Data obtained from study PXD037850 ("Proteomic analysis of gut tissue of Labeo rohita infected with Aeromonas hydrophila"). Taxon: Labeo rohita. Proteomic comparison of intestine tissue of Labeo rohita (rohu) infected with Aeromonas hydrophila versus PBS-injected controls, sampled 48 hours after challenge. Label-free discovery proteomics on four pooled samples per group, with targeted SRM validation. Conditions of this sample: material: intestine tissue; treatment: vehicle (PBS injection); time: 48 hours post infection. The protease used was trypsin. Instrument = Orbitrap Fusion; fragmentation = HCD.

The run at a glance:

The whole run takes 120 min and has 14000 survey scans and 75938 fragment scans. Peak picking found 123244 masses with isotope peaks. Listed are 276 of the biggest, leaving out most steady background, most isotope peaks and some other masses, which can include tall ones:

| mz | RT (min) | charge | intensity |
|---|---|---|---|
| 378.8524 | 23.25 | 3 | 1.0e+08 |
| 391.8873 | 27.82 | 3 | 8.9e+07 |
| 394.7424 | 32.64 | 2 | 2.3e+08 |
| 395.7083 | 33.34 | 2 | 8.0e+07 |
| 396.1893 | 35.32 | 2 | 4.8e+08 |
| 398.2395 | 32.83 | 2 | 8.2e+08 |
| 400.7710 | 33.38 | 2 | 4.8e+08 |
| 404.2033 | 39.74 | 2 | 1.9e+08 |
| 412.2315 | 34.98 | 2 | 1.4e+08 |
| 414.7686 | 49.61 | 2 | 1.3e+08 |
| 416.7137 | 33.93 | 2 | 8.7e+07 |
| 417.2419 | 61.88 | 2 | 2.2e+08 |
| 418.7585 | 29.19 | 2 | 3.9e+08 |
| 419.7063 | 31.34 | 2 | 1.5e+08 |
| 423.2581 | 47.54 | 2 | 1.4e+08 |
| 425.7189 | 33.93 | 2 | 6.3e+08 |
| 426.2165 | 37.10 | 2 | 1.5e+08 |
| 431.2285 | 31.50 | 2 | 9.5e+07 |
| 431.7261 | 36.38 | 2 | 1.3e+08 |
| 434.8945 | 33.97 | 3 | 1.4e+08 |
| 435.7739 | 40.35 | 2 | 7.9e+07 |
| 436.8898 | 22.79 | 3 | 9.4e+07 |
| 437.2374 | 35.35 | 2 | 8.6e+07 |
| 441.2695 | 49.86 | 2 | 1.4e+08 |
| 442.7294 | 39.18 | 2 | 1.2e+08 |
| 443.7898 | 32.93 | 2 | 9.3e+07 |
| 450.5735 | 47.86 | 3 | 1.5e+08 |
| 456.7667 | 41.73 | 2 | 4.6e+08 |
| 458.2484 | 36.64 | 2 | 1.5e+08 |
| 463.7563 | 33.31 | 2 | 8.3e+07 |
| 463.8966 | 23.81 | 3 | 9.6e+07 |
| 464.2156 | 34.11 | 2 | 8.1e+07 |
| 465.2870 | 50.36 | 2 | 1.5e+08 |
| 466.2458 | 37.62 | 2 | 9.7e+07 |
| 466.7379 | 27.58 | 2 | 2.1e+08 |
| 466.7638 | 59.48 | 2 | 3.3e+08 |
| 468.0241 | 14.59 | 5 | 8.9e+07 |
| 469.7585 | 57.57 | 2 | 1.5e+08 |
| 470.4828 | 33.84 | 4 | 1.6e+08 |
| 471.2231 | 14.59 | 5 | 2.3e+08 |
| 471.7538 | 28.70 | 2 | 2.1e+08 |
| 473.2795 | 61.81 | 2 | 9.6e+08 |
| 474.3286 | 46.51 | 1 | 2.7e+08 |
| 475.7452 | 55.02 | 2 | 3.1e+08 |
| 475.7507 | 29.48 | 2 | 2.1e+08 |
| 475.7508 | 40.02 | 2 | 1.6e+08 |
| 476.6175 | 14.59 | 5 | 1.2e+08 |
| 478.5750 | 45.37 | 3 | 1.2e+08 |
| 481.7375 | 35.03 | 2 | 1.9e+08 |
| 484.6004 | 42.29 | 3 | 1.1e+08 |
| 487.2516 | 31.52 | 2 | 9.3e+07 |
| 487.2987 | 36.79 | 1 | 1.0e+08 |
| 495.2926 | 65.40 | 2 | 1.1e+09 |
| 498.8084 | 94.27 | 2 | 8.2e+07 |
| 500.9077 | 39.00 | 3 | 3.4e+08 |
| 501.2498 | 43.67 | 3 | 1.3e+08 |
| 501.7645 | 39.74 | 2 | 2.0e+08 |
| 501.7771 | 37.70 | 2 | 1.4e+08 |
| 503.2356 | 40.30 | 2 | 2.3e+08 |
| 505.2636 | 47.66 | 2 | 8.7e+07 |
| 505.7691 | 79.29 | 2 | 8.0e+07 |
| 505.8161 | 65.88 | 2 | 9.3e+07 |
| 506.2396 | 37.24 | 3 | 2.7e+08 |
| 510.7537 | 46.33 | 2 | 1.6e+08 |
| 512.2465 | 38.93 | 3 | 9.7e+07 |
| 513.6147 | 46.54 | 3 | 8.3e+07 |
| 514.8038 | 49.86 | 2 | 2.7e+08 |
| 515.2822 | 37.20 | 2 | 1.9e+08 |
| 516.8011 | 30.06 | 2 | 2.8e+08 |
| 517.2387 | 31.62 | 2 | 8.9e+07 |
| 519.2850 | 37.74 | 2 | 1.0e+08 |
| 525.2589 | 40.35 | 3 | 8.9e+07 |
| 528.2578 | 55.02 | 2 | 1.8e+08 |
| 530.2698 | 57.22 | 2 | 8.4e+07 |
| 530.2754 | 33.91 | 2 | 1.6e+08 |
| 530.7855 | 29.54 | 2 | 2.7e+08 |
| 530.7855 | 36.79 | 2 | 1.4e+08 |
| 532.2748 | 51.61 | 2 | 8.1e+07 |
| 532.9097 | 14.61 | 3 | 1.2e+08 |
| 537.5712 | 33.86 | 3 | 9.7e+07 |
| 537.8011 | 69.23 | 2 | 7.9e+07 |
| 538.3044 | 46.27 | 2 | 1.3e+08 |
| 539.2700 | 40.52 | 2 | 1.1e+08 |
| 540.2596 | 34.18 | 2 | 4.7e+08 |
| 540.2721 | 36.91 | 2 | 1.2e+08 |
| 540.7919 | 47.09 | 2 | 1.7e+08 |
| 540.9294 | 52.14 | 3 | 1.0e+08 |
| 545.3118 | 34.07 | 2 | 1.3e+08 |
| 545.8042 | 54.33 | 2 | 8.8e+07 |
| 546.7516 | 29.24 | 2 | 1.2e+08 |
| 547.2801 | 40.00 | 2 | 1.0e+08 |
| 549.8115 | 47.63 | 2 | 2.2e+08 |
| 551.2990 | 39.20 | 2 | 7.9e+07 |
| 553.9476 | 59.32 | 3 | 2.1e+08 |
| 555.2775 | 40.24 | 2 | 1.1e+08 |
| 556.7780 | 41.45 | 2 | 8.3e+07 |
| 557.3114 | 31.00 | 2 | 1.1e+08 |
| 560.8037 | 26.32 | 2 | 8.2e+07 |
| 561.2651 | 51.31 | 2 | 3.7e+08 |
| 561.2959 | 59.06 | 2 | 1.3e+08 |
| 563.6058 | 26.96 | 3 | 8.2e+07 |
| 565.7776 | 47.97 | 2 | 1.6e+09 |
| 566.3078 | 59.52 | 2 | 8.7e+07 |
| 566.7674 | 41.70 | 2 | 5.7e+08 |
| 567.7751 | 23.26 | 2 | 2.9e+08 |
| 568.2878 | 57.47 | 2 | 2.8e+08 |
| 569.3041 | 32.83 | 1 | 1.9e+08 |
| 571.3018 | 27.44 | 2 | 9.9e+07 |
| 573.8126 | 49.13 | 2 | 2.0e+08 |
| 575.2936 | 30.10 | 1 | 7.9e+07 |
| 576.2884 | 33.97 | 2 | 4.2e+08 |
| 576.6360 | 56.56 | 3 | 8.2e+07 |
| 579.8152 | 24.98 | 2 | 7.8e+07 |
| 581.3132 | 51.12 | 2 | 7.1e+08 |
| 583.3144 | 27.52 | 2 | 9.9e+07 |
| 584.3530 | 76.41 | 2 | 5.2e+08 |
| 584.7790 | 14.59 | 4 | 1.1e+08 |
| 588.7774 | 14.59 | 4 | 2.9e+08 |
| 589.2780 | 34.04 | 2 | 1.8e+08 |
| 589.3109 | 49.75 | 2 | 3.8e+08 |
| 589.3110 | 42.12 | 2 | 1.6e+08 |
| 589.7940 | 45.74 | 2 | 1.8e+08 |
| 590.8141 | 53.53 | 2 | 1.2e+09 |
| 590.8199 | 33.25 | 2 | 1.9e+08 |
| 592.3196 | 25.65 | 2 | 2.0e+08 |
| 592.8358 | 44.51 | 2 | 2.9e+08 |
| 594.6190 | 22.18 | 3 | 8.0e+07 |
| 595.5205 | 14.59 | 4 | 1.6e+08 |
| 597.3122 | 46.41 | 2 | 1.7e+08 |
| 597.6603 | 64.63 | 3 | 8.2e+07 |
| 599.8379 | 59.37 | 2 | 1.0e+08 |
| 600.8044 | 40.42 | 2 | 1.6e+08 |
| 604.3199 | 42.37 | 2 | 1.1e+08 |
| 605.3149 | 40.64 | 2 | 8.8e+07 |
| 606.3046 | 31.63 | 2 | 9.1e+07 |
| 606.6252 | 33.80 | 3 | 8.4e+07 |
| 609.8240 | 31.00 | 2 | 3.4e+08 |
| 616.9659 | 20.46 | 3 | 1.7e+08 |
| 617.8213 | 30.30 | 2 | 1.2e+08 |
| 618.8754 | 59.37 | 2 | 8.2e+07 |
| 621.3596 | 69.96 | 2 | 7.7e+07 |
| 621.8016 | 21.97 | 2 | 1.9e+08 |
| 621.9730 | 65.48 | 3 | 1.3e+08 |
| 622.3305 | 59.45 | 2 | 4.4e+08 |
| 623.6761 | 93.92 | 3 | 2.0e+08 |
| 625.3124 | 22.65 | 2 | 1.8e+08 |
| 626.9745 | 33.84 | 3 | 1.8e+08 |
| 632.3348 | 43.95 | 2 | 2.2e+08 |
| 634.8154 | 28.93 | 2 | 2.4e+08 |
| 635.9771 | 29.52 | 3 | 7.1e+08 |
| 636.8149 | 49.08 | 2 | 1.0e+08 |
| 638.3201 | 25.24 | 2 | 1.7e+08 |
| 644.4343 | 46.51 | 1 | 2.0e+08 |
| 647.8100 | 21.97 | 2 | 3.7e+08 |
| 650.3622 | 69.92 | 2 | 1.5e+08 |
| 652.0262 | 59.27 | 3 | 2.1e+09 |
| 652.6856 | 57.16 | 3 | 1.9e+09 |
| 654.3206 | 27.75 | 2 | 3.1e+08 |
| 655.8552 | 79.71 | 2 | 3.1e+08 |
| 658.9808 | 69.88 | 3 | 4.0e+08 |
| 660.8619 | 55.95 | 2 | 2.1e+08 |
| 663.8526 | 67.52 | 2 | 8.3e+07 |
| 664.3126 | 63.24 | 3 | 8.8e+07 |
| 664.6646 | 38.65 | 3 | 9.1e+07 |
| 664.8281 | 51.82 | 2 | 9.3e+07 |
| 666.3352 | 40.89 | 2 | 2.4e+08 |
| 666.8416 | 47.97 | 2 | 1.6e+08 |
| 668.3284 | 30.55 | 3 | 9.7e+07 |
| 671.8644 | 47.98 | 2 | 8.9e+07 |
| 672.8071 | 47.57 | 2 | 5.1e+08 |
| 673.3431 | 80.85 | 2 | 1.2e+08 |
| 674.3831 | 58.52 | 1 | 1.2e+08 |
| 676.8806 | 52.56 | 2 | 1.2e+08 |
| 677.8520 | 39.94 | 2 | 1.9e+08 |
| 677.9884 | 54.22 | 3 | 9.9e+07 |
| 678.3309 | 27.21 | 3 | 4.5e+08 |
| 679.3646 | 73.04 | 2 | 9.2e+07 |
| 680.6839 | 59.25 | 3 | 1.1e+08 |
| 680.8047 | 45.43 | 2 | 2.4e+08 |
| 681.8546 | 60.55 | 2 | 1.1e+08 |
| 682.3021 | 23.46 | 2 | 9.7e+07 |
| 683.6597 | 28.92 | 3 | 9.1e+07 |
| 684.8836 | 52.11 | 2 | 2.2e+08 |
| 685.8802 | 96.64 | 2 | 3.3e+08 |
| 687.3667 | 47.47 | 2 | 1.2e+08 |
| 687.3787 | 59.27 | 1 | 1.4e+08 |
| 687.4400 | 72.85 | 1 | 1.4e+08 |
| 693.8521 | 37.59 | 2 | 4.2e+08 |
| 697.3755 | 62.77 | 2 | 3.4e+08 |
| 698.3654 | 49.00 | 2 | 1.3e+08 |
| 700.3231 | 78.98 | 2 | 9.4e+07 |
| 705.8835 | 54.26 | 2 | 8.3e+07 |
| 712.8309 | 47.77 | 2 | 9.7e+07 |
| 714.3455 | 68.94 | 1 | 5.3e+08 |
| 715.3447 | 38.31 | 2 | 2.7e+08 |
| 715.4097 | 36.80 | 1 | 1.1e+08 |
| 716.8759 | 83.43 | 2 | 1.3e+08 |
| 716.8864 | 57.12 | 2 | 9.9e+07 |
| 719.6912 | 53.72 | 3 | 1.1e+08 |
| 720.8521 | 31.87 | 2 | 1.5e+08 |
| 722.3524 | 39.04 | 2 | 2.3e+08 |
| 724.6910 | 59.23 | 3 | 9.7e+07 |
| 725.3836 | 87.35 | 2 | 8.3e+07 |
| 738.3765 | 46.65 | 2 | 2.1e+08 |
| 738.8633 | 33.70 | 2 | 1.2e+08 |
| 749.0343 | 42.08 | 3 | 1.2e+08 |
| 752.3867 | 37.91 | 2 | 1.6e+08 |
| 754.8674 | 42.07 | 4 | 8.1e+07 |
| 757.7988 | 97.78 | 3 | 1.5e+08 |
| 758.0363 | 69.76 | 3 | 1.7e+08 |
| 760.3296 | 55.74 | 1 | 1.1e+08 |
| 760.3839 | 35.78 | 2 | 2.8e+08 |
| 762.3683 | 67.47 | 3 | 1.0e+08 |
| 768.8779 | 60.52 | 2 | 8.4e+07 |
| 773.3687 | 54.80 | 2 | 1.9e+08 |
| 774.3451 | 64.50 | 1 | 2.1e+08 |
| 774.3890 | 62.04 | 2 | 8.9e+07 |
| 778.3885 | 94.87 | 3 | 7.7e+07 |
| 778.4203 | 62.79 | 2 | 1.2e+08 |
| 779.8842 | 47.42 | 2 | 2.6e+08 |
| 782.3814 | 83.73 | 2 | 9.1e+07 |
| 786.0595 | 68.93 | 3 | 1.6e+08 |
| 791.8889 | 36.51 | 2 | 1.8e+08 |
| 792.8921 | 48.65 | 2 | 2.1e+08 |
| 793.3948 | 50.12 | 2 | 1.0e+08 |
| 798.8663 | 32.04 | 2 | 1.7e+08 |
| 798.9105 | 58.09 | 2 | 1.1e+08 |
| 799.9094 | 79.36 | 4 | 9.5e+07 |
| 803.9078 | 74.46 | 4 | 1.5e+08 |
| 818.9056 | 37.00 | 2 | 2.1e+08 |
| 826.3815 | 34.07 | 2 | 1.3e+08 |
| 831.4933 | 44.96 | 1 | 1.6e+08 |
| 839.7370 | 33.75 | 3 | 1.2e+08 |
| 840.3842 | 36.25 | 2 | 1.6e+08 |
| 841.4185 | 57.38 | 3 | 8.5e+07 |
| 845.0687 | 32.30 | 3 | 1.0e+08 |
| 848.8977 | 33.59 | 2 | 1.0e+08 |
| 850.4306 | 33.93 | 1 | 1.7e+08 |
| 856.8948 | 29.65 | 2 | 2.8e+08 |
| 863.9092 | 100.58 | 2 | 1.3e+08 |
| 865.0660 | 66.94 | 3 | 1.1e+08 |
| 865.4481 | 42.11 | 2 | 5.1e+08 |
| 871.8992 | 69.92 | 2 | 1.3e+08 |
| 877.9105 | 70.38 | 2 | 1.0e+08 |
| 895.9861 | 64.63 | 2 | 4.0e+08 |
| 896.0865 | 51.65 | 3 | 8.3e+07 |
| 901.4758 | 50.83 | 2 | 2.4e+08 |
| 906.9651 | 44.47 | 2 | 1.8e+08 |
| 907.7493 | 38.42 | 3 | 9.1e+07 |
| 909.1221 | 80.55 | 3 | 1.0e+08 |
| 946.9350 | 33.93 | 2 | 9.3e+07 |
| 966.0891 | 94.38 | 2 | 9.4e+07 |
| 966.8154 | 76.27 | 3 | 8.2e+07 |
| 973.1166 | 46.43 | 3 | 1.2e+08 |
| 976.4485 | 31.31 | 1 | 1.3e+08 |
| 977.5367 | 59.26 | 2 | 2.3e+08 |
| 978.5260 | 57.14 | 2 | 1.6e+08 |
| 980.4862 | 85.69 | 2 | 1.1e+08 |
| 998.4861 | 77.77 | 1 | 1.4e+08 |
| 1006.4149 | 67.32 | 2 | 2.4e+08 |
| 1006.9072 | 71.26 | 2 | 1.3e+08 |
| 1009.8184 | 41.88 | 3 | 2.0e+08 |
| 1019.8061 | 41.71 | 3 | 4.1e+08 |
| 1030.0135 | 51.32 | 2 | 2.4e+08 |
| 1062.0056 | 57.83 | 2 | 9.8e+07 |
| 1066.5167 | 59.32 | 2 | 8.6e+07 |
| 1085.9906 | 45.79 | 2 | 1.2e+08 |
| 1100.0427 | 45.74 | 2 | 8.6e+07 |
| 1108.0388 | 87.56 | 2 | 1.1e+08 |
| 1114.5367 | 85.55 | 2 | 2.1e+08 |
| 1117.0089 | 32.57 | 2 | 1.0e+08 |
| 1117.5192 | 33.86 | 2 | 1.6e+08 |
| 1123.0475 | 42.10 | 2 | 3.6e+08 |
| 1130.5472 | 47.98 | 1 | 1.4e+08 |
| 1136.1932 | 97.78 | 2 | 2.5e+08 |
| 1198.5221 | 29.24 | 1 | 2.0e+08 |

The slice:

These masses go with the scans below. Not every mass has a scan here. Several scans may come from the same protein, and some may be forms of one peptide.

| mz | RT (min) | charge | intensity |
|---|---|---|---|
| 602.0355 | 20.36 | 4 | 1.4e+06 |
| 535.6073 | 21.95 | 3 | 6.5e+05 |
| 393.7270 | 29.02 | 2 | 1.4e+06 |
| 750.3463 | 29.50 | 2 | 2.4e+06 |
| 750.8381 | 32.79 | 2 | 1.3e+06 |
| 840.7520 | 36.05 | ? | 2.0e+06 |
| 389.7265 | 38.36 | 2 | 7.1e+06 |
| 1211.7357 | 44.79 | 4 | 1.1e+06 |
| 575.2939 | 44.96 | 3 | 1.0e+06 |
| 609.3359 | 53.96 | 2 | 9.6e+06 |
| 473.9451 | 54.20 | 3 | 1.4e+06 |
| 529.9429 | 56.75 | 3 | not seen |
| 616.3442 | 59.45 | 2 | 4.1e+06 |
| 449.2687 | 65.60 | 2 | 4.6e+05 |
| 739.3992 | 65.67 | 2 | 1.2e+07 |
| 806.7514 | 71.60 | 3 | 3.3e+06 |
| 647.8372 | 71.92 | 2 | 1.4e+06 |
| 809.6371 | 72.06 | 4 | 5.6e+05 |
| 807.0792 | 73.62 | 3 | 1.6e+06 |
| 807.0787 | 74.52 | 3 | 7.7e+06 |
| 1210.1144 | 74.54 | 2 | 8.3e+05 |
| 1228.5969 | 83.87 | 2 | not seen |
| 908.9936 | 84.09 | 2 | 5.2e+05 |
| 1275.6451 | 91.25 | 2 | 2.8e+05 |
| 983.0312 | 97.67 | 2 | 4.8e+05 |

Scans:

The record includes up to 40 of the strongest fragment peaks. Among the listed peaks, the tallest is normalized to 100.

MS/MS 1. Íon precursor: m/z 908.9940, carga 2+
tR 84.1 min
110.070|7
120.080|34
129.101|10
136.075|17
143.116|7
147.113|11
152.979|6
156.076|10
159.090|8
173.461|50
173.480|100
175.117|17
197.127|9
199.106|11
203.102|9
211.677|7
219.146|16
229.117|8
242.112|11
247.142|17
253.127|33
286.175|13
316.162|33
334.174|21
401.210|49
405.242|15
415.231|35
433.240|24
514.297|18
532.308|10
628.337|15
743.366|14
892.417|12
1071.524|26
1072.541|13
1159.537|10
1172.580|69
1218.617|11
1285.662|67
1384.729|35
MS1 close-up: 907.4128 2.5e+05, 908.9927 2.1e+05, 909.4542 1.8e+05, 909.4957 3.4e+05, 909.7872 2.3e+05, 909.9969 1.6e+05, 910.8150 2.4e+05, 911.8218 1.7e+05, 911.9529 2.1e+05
What each peak is: 120.08: imm. F, 175.12: y1+, 219.15: a2+, 229.12: internal LD, 247.14: b2+, 286.18: internal SVV, 316.16: b3-H2O+, 334.17: b3+, 401.21: y3+, 405.24: a4+, 415.23: b4-H2O+, 433.24: b4+, 514.30: y4+, 532.31: b5+, 628.34: y5+, 743.37: y6+, 1071.52: y9+, 1172.58: y10+, 1285.66: y11+, 1384.73: y12+
Match: VFSVVITNTLDNLPER
Match confidence: weak, 50%
Other contenders: VFSVVITNTLDNIPER (weak, 50%)
Mass alone cannot separate the I and L versions.
Source protein: a variant or close relative of Fucolectin tachylectin-4 pentraxin-1 domain-containing protein (ROHU_025076, A0A498MNV1)

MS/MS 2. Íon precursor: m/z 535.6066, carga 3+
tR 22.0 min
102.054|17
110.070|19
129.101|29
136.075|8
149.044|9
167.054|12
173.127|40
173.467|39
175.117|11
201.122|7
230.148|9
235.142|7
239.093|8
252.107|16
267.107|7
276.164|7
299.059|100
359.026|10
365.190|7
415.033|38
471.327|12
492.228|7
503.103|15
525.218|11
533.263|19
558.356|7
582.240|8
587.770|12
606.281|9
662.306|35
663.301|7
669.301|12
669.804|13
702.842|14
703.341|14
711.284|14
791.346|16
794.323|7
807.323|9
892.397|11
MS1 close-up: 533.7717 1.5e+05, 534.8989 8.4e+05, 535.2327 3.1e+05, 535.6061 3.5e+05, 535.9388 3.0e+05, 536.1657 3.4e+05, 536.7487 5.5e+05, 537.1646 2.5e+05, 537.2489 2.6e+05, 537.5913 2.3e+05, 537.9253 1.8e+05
What each peak is: 102.05: imm. E, 129.10: y1-H2O+, 173.13: a2+, 201.12: b2+, 471.33: y4+, 558.36: y5+, 702.84: y12++, 703.34: y12++ isotope
Match: SLTKEEDDESPVKK
Match confidence: weak, 60%
Source protein: Torsin-1A-interacting 1-like isoform X2 (ROHU_014847, A0A498NSL7), if the peptide is right
Likely interfering peptide: HNLC(cam)GETEEEQTR, 3+, precursor 534.90. Ions: 175.12: y1+, 252.11: b2+, 276.16: y2+, 365.19: b3+, 662.31: y5+, 711.28: b6+, 892.40: y7+

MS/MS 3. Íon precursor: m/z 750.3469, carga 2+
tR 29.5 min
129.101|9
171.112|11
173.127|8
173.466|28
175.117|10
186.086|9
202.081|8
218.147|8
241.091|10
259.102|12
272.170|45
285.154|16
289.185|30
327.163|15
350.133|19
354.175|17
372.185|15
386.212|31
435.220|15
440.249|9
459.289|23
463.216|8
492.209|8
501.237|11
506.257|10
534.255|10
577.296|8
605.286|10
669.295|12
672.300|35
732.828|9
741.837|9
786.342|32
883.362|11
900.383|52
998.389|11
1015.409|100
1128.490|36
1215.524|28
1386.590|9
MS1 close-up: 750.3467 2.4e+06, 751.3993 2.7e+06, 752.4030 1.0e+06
What each peak is: 171.11: b2+, 175.12: y1+, 202.08: internal NS, 241.09: internal GNS-H2O, 259.10: internal GNS, 272.17: y2+, 285.15: b3+, 354.18: b4-H2O+, 372.19: b4+, 386.21: y3+, 501.24: y4+, 672.30: y6+, 786.34: y7+, 883.36: y8-NH3+, 900.38: y8+, 998.39: y9-NH3+, 1015.41: y9+, 1128.49: y10+, 1215.52: y11+, 1386.59: y13+
Match: IGNSLDNNGNDNPR
Match confidence: very strong, 99%
Source protein: Fucolectin tachylectin-4 pentraxin-1 domain-containing protein (ROHU_025076, A0A498MNV1)

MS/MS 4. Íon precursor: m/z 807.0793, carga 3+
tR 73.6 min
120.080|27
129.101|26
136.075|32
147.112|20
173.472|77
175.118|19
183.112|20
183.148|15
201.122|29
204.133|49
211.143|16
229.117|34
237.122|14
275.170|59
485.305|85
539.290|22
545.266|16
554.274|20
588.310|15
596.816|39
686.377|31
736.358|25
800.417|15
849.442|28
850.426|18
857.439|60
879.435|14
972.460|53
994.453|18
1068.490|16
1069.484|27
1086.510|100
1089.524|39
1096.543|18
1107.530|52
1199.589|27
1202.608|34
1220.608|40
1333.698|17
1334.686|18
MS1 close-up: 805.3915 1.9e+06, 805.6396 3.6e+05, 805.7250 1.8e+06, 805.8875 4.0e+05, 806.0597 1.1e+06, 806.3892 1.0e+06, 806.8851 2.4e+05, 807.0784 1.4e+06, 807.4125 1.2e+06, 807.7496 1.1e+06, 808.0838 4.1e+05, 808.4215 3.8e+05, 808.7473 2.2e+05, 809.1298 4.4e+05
What each peak is: 129.10: y1-H2O+, 147.11: y1+, 183.15: internal PL-CO, 201.12: a2+, 204.13: y2+, 211.14: internal PL, 229.12: b2+, 275.17: y3+, 485.31: y5+, 545.27: b11-H2O++, 554.27: b11++, 686.38: y7+, 736.36: b7+, 800.42: y8+, 849.44: b8+, 857.44: y9+, 972.46: y10+, 1068.49: y11-H2O+, 1069.48: y11-NH3+, 1086.51: y11+, 1089.52: b11-H2O+, 1107.53: b11+, 1199.59: y12+, 1202.61: b12-H2O+, 1220.61: b12+, 1333.70: b13+
Match: LDGAEIHIGNSLLNN(deam)GNSNPLAGK
Match confidence: very strong, 99%
Source protein: Fucolectin tachylectin-4 pentraxin-1 domain-containing protein (ROHU_025076, A0A498MNV1)

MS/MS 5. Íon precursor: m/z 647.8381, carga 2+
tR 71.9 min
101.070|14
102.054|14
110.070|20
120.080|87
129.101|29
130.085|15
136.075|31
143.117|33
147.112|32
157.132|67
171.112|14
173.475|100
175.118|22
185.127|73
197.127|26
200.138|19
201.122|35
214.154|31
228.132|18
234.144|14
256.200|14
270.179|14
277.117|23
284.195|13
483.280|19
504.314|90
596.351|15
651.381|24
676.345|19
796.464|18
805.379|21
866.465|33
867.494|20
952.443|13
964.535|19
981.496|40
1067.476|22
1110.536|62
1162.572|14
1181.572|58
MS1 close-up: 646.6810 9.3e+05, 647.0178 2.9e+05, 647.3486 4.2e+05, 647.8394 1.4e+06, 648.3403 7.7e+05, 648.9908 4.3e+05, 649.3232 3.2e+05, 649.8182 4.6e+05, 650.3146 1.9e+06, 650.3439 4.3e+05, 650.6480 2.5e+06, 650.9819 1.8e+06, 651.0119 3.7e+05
What each peak is: 101.07: imm. Q, 102.05: imm. E, 120.08: imm. F, 129.10: y1-H2O+, 130.09: y1-NH3+, 147.11: y1+, 157.13: a2+, 185.13: b2+, 504.31: y4+, 651.38: y5+, 866.47: y7+, 981.50: y8+, 1110.54: y9+, 1181.57: y10+
Match: IAEDSQFPFIK
Match confidence: very strong, 99%
Source protein: Vesicle-fusing ATPase (H4Q32_016564, A0ABQ8M6E4)

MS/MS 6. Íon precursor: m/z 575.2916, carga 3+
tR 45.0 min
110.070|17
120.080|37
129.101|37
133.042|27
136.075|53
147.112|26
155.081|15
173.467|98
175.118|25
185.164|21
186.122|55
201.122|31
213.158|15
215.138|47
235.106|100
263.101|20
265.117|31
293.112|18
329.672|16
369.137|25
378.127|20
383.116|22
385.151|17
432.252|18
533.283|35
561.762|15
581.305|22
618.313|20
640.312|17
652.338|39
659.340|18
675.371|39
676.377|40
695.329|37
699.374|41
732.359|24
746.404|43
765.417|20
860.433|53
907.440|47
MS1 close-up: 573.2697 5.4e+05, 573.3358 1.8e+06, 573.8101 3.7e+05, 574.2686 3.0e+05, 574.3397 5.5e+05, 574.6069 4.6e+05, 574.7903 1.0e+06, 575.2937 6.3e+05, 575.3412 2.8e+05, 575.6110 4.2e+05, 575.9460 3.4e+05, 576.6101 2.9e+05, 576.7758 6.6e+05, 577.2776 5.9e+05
What each peak is: no ion series assigned
Match: no confident match

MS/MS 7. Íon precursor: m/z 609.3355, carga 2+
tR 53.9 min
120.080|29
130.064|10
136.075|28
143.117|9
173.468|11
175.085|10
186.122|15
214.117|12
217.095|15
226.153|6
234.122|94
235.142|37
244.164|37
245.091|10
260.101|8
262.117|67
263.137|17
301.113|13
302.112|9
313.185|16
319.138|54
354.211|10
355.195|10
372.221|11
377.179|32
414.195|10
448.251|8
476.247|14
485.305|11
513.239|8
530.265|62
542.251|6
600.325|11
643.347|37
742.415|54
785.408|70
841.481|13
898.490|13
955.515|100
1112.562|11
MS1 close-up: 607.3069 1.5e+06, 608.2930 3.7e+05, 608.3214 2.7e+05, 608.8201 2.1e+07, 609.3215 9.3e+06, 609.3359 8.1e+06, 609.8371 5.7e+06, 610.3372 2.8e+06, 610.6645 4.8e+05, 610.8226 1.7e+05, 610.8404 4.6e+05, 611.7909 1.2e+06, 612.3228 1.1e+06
What each peak is: 136.08: imm. Y, 186.12: internal VN-CO, 214.12: internal VN, 235.14: a2+, 263.14: b2+, 313.19: internal VNV, 355.20: internal IPGS, 377.18: b3+, 448.25: a4+, 476.25: b4+, 513.24: y5-NH3+, 530.27: y5+, 600.33: precursor-H2O++, 643.35: y6+, 742.42: y7+, 841.48: y8+
Match: YVNVVIPGSNR
Match confidence: very strong, 99%
Source protein: Fucolectin tachylectin-4 pentraxin-1 domain-containing protein (ROHU_025076, A0A498MNV1)
Likely interfering peptide: NFGIGQDIQPK, 2+, precursor 608.82. Ions: 244.16: y2+, 262.12: b2+, 319.14: b3+, 372.22: y3+, 485.31: y4+, 785.41: y7+, 898.49: y8+, 955.52: y9+

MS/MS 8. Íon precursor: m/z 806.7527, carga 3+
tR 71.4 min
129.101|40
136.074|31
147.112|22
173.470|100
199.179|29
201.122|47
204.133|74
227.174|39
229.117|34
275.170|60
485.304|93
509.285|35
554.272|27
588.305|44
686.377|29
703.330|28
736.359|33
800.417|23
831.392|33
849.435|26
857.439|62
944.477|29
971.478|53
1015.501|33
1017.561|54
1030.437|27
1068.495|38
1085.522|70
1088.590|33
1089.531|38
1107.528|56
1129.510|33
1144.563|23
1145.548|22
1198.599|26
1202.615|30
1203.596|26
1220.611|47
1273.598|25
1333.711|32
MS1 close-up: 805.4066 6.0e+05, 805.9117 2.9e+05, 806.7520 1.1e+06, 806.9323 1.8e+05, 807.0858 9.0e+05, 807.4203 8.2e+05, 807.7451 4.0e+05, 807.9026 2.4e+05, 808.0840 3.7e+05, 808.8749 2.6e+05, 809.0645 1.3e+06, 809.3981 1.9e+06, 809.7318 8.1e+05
Against scan 4, this peptide measures about 0.98 Da lighter. Recurring here: scan 4's b13+, y1+, y2+, y3+, y5+, y7+, y8+ and y9+. Moved by the same mass: scan 4's y10+ to 971.48, y11+ to 1085.52, y12+ to 1198.60.
What each peak is: 129.10: y1-H2O+, 147.11: y1+, 199.18: internal LL-CO, 201.12: a2+, 204.13: y2+, 227.17: internal LL, 229.12: b2+, 275.17: y3+, 485.30: y5+, 554.27: b11++, 686.38: y7+, 736.36: b7+, 800.42: y8+, 849.44: b8+, 857.44: y9+, 971.48: y10+, 1068.50: y11-NH3+, 1085.52: y11+, 1089.53: b11-H2O+, 1107.53: b11+, 1144.56: y23-NH3++, 1198.60: y12+, 1202.62: b12-H2O+, 1203.60: b12-NH3+, 1220.61: b12+, 1333.71: b13+
Match: LDGAEIHIGNSLLNNGNSNPLAGK
Match confidence: very strong, 99%
Source protein: Fucolectin tachylectin-4 pentraxin-1 domain-containing protein (ROHU_025076, A0A498MNV1)

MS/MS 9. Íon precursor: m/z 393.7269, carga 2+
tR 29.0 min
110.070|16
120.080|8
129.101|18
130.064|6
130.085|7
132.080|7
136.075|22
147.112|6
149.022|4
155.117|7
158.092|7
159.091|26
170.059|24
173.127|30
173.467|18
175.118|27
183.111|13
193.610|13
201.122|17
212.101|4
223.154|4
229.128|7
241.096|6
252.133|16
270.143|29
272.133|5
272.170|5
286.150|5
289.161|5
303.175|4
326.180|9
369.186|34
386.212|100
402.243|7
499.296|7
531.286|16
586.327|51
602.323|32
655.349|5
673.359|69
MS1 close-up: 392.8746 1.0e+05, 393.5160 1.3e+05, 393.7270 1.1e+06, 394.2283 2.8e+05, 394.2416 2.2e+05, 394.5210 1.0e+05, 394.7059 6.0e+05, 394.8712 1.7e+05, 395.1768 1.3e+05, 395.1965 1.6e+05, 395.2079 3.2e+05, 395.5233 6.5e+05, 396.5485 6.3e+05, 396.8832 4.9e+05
What each peak is: 158.09: y1-NH3+, 173.13: a2+, 175.12: y1+, 183.11: b2-H2O+, 193.61: y4++, 201.12: b2+, 212.10: internal PGG, 270.14: b3-H2O+, 272.13: y3-NH3+, 289.16: y3+, 369.19: y4-NH3+, 386.21: y4+, 499.30: y5+, 586.33: y6+, 655.35: y7-H2O+, 673.36: y7+
Match: ISSIPGGR
Match confidence: very strong, 99%
Source protein: a variant or close relative of Fucolectin tachylectin-4 pentraxin-1 domain-containing protein (ROHU_025076, A0A498MNV1)

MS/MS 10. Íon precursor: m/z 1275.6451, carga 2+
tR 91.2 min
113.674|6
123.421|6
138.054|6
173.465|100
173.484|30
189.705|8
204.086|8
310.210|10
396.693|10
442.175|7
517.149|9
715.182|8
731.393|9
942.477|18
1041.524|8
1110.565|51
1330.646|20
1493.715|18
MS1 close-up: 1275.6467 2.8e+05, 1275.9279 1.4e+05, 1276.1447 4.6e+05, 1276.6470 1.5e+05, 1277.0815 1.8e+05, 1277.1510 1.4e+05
What each peak is: 310.21: b3-H2O+, 942.48: y9+, 1110.57: y11+, 1330.65: y13+, 1493.72: y14+
Match: LLTLC(cam)EVEVYGYPAPDGENVALK
Match confidence: weak, 60%
Source protein: a variant or close relative of Fucolectin tachylectin-4 pentraxin-1 domain-containing protein (ROHU_025076, A0A498MNV1), if the peptide is right

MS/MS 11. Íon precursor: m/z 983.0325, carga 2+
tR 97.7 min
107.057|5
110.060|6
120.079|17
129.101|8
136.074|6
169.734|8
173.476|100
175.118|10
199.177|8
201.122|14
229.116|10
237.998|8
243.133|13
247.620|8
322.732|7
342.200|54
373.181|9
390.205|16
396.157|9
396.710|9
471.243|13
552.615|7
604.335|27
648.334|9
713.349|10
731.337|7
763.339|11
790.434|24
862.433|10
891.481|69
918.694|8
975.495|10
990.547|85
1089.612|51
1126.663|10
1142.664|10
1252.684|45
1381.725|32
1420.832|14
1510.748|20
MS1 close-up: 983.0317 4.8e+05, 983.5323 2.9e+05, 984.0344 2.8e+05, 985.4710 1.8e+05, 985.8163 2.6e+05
What each peak is: 136.07: imm. Y, 175.12: y1+, 201.12: a2+, 229.12: b2+, 342.20: b3+, 373.18: y3-NH3+, 390.21: y3+, 471.24: internal LLDE, 604.34: y5+, 1510.75: y13+
Match: LDLLDEYVVTSITITNR
Match confidence: moderate, 80%
Source protein: Fucolectin tachylectin-4 pentraxin-1 domain-containing protein (ROHU_025076, A0A498MNV1), if the peptide is right

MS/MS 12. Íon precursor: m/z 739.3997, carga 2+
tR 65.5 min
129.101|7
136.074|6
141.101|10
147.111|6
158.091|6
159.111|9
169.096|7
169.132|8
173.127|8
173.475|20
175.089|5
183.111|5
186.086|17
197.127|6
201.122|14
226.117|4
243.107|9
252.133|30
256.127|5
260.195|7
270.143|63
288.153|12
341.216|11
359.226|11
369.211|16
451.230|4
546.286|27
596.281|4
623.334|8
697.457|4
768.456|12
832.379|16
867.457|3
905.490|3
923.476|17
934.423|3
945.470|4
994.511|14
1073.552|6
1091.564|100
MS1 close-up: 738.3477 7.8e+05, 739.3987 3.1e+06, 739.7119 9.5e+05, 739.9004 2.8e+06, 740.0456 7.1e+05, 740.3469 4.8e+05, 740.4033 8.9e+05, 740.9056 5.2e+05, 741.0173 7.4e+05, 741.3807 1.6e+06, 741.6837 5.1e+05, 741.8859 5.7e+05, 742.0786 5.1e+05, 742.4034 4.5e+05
What each peak is: 129.10: y1-H2O+, 141.10: internal PA-CO, 147.11: y1+, 169.10: internal PA, 169.13: internal VP-CO, 173.13: a2+, 183.11: b2-H2O+, 186.09: internal AGG, 197.13: internal VP, 201.12: b2+, 226.12: internal PAG, 260.20: y2+, 270.14: b3-H2O+, 288.15: b3+, 369.21: b4-H2O+, 546.29: y11++, 623.33: y5+, 923.48: y9+, 994.51: y10+, 1073.55: y11-H2O+, 1091.56: y11+
Match: ISSVPAGGSVTFDLK
Match confidence: very strong, 99%
Source protein: Fucolectin tachylectin-4 pentraxin-1 domain-containing protein (ROHU_025076, A0A498MNV1)

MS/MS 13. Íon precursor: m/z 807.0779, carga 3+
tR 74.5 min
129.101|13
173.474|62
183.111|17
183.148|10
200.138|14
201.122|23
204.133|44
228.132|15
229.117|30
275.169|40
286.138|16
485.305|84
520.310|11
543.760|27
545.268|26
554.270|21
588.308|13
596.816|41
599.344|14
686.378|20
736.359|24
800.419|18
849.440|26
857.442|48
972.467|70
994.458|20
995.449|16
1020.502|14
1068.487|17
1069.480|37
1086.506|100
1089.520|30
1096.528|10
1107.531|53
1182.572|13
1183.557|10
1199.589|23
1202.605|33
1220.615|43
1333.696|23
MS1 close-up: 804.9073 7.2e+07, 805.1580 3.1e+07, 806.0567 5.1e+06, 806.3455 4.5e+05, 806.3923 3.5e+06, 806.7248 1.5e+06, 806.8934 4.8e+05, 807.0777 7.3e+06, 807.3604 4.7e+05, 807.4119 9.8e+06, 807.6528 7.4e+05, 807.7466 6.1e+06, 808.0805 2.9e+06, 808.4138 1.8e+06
The same precursor as scan 4. Shared peaks include scan 4's y3+, y5+, y7+, y8+, y9+, y10+, y11+ and y12+.
What each peak is: 129.10: y1-H2O+, 200.14: internal LN-CO, 201.12: a2+, 204.13: y2+, 228.13: internal LN, 229.12: b2+, 275.17: y3+, 286.14: b3+, 485.31: y5+, 543.76: y11++, 545.27: b11-H2O++, 554.27: b11++, 599.34: y6+, 686.38: y7+, 736.36: b7+, 800.42: y8+, 849.44: b8+, 857.44: y9+, 972.47: y10+, 1020.50: b10+, 1069.48: y11-NH3+, 1086.51: y11+, 1089.52: b11-H2O+, 1107.53: b11+, 1182.57: y12-NH3+, 1199.59: y12+, 1202.61: b12-H2O+, 1220.62: b12+, 1333.70: b13+
Match: LDGAEIHIGNSLLNN(deam)GNSNPLAGK
Match confidence: very strong, 99%
Source protein: Fucolectin tachylectin-4 pentraxin-1 domain-containing protein (ROHU_025076, A0A498MNV1)

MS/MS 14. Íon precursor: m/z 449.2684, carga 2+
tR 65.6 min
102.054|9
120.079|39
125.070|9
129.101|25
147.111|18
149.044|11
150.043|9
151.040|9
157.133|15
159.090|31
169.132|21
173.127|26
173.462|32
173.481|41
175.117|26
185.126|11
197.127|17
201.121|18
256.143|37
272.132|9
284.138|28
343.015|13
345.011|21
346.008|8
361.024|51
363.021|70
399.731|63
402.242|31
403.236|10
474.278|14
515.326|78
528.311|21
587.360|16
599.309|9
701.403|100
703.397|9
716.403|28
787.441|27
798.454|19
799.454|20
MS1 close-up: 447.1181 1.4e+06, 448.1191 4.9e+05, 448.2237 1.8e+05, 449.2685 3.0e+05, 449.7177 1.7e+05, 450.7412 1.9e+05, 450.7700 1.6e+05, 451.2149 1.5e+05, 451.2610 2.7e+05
What each peak is: 159.09: imm. W, 169.13: a2+, 175.12: y1+, 197.13: b2+, 272.13: y2-NH3+, 399.73: y6++, 402.24: y3+, 515.33: y4+, 701.40: y5+, 798.45: y6+
Match: VPWLLNR
Match confidence: strong, 90%
Source protein: Aminopeptidase N (H4Q32_001900, A0ABQ8MJ72)

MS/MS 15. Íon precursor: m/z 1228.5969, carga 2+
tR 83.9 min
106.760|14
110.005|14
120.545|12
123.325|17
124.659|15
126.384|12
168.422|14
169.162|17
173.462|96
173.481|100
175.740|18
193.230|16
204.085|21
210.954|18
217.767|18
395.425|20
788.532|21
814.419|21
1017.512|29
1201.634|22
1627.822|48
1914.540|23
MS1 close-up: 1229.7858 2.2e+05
What each peak is: no ion series assigned
Match: no peptide assigned

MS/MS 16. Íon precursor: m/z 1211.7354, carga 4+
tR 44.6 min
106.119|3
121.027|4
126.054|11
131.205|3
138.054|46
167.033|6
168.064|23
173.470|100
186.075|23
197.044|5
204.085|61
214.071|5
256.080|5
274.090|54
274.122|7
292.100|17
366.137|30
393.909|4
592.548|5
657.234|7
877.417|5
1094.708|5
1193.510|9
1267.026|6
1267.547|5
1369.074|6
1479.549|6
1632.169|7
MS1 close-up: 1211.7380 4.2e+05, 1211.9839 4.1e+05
What each peak is: no ion series assigned
Match: none found

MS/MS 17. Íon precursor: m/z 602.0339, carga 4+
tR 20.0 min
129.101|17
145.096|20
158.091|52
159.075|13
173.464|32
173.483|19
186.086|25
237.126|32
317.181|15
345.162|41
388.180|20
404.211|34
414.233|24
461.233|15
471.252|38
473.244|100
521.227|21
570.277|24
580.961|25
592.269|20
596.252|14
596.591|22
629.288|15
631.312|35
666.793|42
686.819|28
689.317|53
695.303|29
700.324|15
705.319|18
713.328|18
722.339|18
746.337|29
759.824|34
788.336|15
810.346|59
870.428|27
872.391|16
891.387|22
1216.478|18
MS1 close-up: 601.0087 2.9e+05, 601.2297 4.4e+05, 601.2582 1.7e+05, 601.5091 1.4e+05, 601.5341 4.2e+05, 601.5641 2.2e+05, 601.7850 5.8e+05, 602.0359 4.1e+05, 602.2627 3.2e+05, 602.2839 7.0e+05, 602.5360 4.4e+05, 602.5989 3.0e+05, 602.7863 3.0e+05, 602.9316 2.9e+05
What each peak is: no ion series assigned
Match: no reliable match

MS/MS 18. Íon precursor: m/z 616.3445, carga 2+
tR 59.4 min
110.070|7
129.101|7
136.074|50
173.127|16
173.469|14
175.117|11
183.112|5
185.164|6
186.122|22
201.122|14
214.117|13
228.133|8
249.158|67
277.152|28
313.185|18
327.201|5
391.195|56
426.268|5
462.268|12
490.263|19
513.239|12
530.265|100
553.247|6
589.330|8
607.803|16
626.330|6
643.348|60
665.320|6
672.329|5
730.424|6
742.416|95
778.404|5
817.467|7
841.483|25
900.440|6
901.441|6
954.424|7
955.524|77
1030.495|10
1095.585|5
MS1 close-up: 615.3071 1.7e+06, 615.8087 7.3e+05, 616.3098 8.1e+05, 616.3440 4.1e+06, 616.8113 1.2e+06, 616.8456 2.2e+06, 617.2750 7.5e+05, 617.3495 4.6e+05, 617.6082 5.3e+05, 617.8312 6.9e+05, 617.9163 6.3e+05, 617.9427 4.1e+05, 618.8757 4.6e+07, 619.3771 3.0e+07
What each peak is: 136.07: imm. Y, 175.12: y1+, 186.12: internal NV-CO, 214.12: internal NV, 228.13: internal IN, 249.16: a2+, 277.15: b2+, 313.19: internal NVV, 327.20: internal INV, 391.20: b3+, 426.27: internal INVV, 462.27: a4+, 490.26: b4+, 513.24: y5-NH3+, 530.27: y5+, 589.33: b5+, 643.35: y6+, 742.42: y7+, 841.48: y8+, 955.52: y9+
Match: YINVVIPGSNR
Match confidence: very strong, 99%
Source protein: Fucolectin tachylectin-4 pentraxin-1 domain-containing protein (ROHU_025076, A0A498MNV1)

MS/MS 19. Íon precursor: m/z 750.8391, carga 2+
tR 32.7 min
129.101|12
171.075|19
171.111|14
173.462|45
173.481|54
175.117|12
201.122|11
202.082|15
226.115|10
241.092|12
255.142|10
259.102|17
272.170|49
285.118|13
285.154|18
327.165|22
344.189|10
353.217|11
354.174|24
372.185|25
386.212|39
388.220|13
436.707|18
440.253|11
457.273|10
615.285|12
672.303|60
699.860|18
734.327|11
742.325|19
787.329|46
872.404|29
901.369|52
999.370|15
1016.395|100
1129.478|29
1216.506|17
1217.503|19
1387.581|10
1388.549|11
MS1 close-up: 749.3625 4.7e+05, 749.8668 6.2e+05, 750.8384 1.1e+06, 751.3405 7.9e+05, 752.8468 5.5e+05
Compared with scan 3, the neutral mass is about 0.98 Da heavier. Recurring here: scan 3's b2+, b3+, b4+, y1+, y2+, y3+ and y6+. Moved by the same mass: that scan's y7+ to 787.33, y8+ to 901.37, y9+ to 1016.40, y10+ to 1129.48, y11+ to 1216.51.
What each peak is: 171.11: b2+, 175.12: y1+, 201.12: internal SL, 202.08: internal NS, 241.09: internal GNS-H2O, 255.14: y2-NH3+, 259.10: internal GNS, 272.17: y2+, 285.15: b3+, 344.19: a4+, 354.17: b4-H2O+, 372.19: b4+, 386.21: y3+, 615.29: y5+, 672.30: y6+, 742.33: precursor-NH3++, 787.33: y7+, 901.37: y8+, 999.37: y9-NH3+, 1016.40: y9+, 1129.48: y10+, 1216.51: y11+, 1217.50: y11+ isotope, 1387.58: y13+
Match: IGNSLDNN(deam)GNDNPR
Match confidence: very strong, 99%
Source protein: Fucolectin tachylectin-4 pentraxin-1 domain-containing protein (ROHU_025076, A0A498MNV1)

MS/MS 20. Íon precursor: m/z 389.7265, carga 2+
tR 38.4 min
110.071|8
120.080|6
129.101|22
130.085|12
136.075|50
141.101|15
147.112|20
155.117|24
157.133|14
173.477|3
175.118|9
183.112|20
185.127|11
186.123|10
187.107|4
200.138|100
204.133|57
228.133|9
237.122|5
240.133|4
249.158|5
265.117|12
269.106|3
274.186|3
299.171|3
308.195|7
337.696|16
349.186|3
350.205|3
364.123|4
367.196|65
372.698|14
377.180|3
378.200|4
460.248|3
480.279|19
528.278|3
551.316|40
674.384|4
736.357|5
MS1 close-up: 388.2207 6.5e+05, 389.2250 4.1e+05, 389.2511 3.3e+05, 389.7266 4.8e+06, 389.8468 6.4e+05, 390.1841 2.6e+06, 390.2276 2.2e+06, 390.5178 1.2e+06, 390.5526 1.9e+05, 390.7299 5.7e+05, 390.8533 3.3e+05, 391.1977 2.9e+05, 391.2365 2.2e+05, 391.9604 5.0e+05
What each peak is: 129.10: y1-H2O+, 130.09: y1-NH3+, 136.08: imm. Y, 147.11: y1+, 157.13: internal LA-CO, 185.13: internal LA, 186.12: y2-H2O+, 187.11: y2-NH3+, 200.14: a2+, 204.13: y2+, 228.13: b2+, 299.17: b3+, 349.19: y3-H2O+, 367.20: y3+, 480.28: y4+, 551.32: y5+
Match: NLALYGK
Match confidence: weak, 50%
Other contenders: NIALYGK (weak, 50%)
Mass alone cannot separate the I and L versions.
Source protein: Fucolectin tachylectin-4 pentraxin-1 domain-containing protein (ROHU_025076, A0A498MNV1)

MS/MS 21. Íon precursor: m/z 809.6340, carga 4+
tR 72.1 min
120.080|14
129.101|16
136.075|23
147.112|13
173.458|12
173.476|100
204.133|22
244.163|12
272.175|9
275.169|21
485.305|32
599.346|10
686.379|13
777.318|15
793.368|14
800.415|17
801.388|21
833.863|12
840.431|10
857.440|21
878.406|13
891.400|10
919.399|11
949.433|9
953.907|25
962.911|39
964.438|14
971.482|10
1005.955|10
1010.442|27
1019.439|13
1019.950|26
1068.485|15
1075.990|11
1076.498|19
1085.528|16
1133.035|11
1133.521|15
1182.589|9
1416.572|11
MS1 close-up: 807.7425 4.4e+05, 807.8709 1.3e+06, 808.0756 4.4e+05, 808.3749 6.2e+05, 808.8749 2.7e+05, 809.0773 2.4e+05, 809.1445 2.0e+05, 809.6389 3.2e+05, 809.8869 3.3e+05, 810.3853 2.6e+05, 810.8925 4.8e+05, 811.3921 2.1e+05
Relative to scan 8, the neutral mass is about 817.27 Da heavier. Recurring here: that scan's y2+, y3+, y5+, y7+, y8+, y9+, y10+ and y11+. Moved by the same mass, divided by the ion's charge: scan 8's b11++ to 962.91 (b17++ here).
What each peak is: 129.10: y1-H2O+, 147.11: y1+, 204.13: y2+, 275.17: y3+, 485.31: y5+, 599.35: y6+, 686.38: y7+, 777.32: b13++, 800.42: y8+, 833.86: b14++, 857.44: y9+, 919.40: b16++, 953.91: b17-H2O++, 962.91: b17++, 971.48: y10+, 1010.44: b18-H2O++, 1075.99: b19++, 1076.50: b19++ isotope, 1085.53: y11+, 1416.57: b12+
Match: DC(cam)C(cam)PERLDGAEIHIGNSLLNNGNSNPLAGK
Match confidence: very strong, 99%
Source protein: Fucolectin tachylectin-4 pentraxin-1 domain-containing protein (ROHU_025076, A0A498MNV1)

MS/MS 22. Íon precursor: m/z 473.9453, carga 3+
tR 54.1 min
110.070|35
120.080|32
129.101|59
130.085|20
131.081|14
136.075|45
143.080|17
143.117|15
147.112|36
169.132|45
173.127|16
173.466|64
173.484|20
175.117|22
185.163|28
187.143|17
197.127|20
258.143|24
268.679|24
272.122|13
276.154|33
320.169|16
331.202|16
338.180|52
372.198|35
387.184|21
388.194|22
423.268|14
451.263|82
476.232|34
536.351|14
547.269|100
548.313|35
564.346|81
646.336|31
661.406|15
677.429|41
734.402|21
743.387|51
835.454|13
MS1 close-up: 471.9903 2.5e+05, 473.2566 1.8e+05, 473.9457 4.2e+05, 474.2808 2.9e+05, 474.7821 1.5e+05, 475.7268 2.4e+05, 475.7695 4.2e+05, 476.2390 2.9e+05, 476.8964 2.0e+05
What each peak is: 110.07: imm. H, 129.10: y1-H2O+, 130.09: y1-NH3+, 143.08: internal AA, 147.11: y1+, 169.13: internal PV-CO, 173.13: a2+, 197.13: internal PV, 258.14: y2-H2O+, 272.12: internal AAE, 276.15: y2+, 320.17: b3-H2O+, 338.18: b3+, 372.20: y7++, 387.18: y3-H2O+, 423.27: a4+, 451.26: b4+, 476.23: y4+, 536.35: a5+, 547.27: y5+, 564.35: b5+, 646.34: y6+, 677.43: b6+, 743.39: y7+
Match: ISHLILPVAAEEK
Match confidence: very strong, 99%
Source protein: Torsin-1A-interacting 1-like isoform X2 (ROHU_014847, A0A498NSL7)

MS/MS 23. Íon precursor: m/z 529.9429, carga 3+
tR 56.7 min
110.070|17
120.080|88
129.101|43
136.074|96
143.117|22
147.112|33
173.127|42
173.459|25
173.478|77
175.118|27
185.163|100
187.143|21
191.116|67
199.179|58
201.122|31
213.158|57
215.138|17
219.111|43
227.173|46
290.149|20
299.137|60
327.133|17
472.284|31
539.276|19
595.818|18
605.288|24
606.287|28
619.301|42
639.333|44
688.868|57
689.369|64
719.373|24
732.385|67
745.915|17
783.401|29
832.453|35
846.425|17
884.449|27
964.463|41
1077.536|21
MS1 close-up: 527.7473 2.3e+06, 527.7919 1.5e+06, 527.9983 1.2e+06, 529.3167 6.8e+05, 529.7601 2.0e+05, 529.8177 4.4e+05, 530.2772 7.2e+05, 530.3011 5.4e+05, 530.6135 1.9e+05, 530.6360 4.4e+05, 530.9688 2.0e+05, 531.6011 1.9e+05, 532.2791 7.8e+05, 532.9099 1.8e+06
What each peak is: 110.07: imm. H, 120.08: imm. F, 175.12: y1+, 191.12: a2+, 219.11: b2+, 290.15: b3+, 472.28: y4+, 783.40: y7+, 884.45: y8+
Match: AFAVDSLTSSHPLSR
Match confidence: strong, 90%
Source protein: Aminopeptidase N (H4Q32_001900, A0ABQ8MJ72)

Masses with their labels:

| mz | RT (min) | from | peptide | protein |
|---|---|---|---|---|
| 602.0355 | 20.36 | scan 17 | unassigned | - |
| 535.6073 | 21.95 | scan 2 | SLTKEEDDESPVKK (uncertain) | Torsin-1A-interacting 1-like isoform X2 (A0A498NSL7), if the peptide is right |
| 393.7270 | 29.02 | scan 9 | ISSIPGGR | a variant or close relative of Fucolectin tachylectin-4 pentraxin-1 domain-containing protein (A0A498MNV1) |
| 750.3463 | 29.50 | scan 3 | IGNSLDNNGNDNPR | Fucolectin tachylectin-4 pentraxin-1 domain-containing protein (A0A498MNV1) |
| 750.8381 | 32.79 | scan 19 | IGNSLDNN(deam)GNDNPR | Fucolectin tachylectin-4 pentraxin-1 domain-containing protein (A0A498MNV1) |
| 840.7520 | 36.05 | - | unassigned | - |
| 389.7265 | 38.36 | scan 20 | NLALYGK (I or L uncertain) | Fucolectin tachylectin-4 pentraxin-1 domain-containing protein (A0A498MNV1) |
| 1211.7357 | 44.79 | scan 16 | unassigned | - |
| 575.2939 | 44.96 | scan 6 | unassigned | - |
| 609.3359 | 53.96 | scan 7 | YVNVVIPGSNR | Fucolectin tachylectin-4 pentraxin-1 domain-containing protein (A0A498MNV1) |
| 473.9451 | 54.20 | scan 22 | ISHLILPVAAEEK | Torsin-1A-interacting 1-like isoform X2 (A0A498NSL7) |
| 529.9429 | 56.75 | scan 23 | AFAVDSLTSSHPLSR | Aminopeptidase N (A0ABQ8MJ72) |
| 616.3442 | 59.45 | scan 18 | YINVVIPGSNR | Fucolectin tachylectin-4 pentraxin-1 domain-containing protein (A0A498MNV1) |
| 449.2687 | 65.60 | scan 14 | VPWLLNR | Aminopeptidase N (A0ABQ8MJ72) |
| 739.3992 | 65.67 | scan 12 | ISSVPAGGSVTFDLK | Fucolectin tachylectin-4 pentraxin-1 domain-containing protein (A0A498MNV1) |
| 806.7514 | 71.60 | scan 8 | LDGAEIHIGNSLLNNGNSNPLAGK | Fucolectin tachylectin-4 pentraxin-1 domain-containing protein (A0A498MNV1) |
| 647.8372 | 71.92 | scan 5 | IAEDSQFPFIK | Vesicle-fusing ATPase (A0ABQ8M6E4) |
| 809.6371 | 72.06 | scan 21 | DC(cam)C(cam)PERLDGAEIHIGNSLLNNGNSNPLAGK | Fucolectin tachylectin-4 pentraxin-1 domain-containing protein (A0A498MNV1) |
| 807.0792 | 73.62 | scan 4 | LDGAEIHIGNSLLNN(deam)GNSNPLAGK | Fucolectin tachylectin-4 pentraxin-1 domain-containing protein (A0A498MNV1) |
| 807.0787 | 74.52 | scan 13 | LDGAEIHIGNSLLNN(deam)GNSNPLAGK | Fucolectin tachylectin-4 pentraxin-1 domain-containing protein (A0A498MNV1) |
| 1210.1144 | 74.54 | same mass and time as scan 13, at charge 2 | LDGAEIHIGNSLLNN(deam)GNSNPLAGK | Fucolectin tachylectin-4 pentraxin-1 domain-containing protein (A0A498MNV1) |
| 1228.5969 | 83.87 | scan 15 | unassigned | - |
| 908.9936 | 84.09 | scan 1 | VFSVVITNTLDNLPER (I or L uncertain) | a variant or close relative of Fucolectin tachylectin-4 pentraxin-1 domain-containing protein (A0A498MNV1) |
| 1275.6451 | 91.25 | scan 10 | LLTLC(cam)EVEVYGYPAPDGENVALK (uncertain) | a variant or close relative of Fucolectin tachylectin-4 pentraxin-1 domain-containing protein (A0A498MNV1), if the peptide is right |
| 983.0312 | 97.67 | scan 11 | LDLLDEYVVTSITITNR (uncertain) | Fucolectin tachylectin-4 pentraxin-1 domain-containing protein (A0A498MNV1), if the peptide is right |

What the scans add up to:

- Scans 1, 3, 4, 7, 8, 9, 12, 13, 18, 19, 20 and 21: 9 peptides of Fucolectin tachylectin-4 pentraxin-1 domain-containing protein (ROHU_025076, A0A498MNV1) or of its close relatives. Scans 10 and 11 may belong here too.
- Scans 14 and 23: 2 peptides of Aminopeptidase N (H4Q32_001900, A0ABQ8MJ72). These scans cover residues 396-410 and 667-673 of its 1720 residues.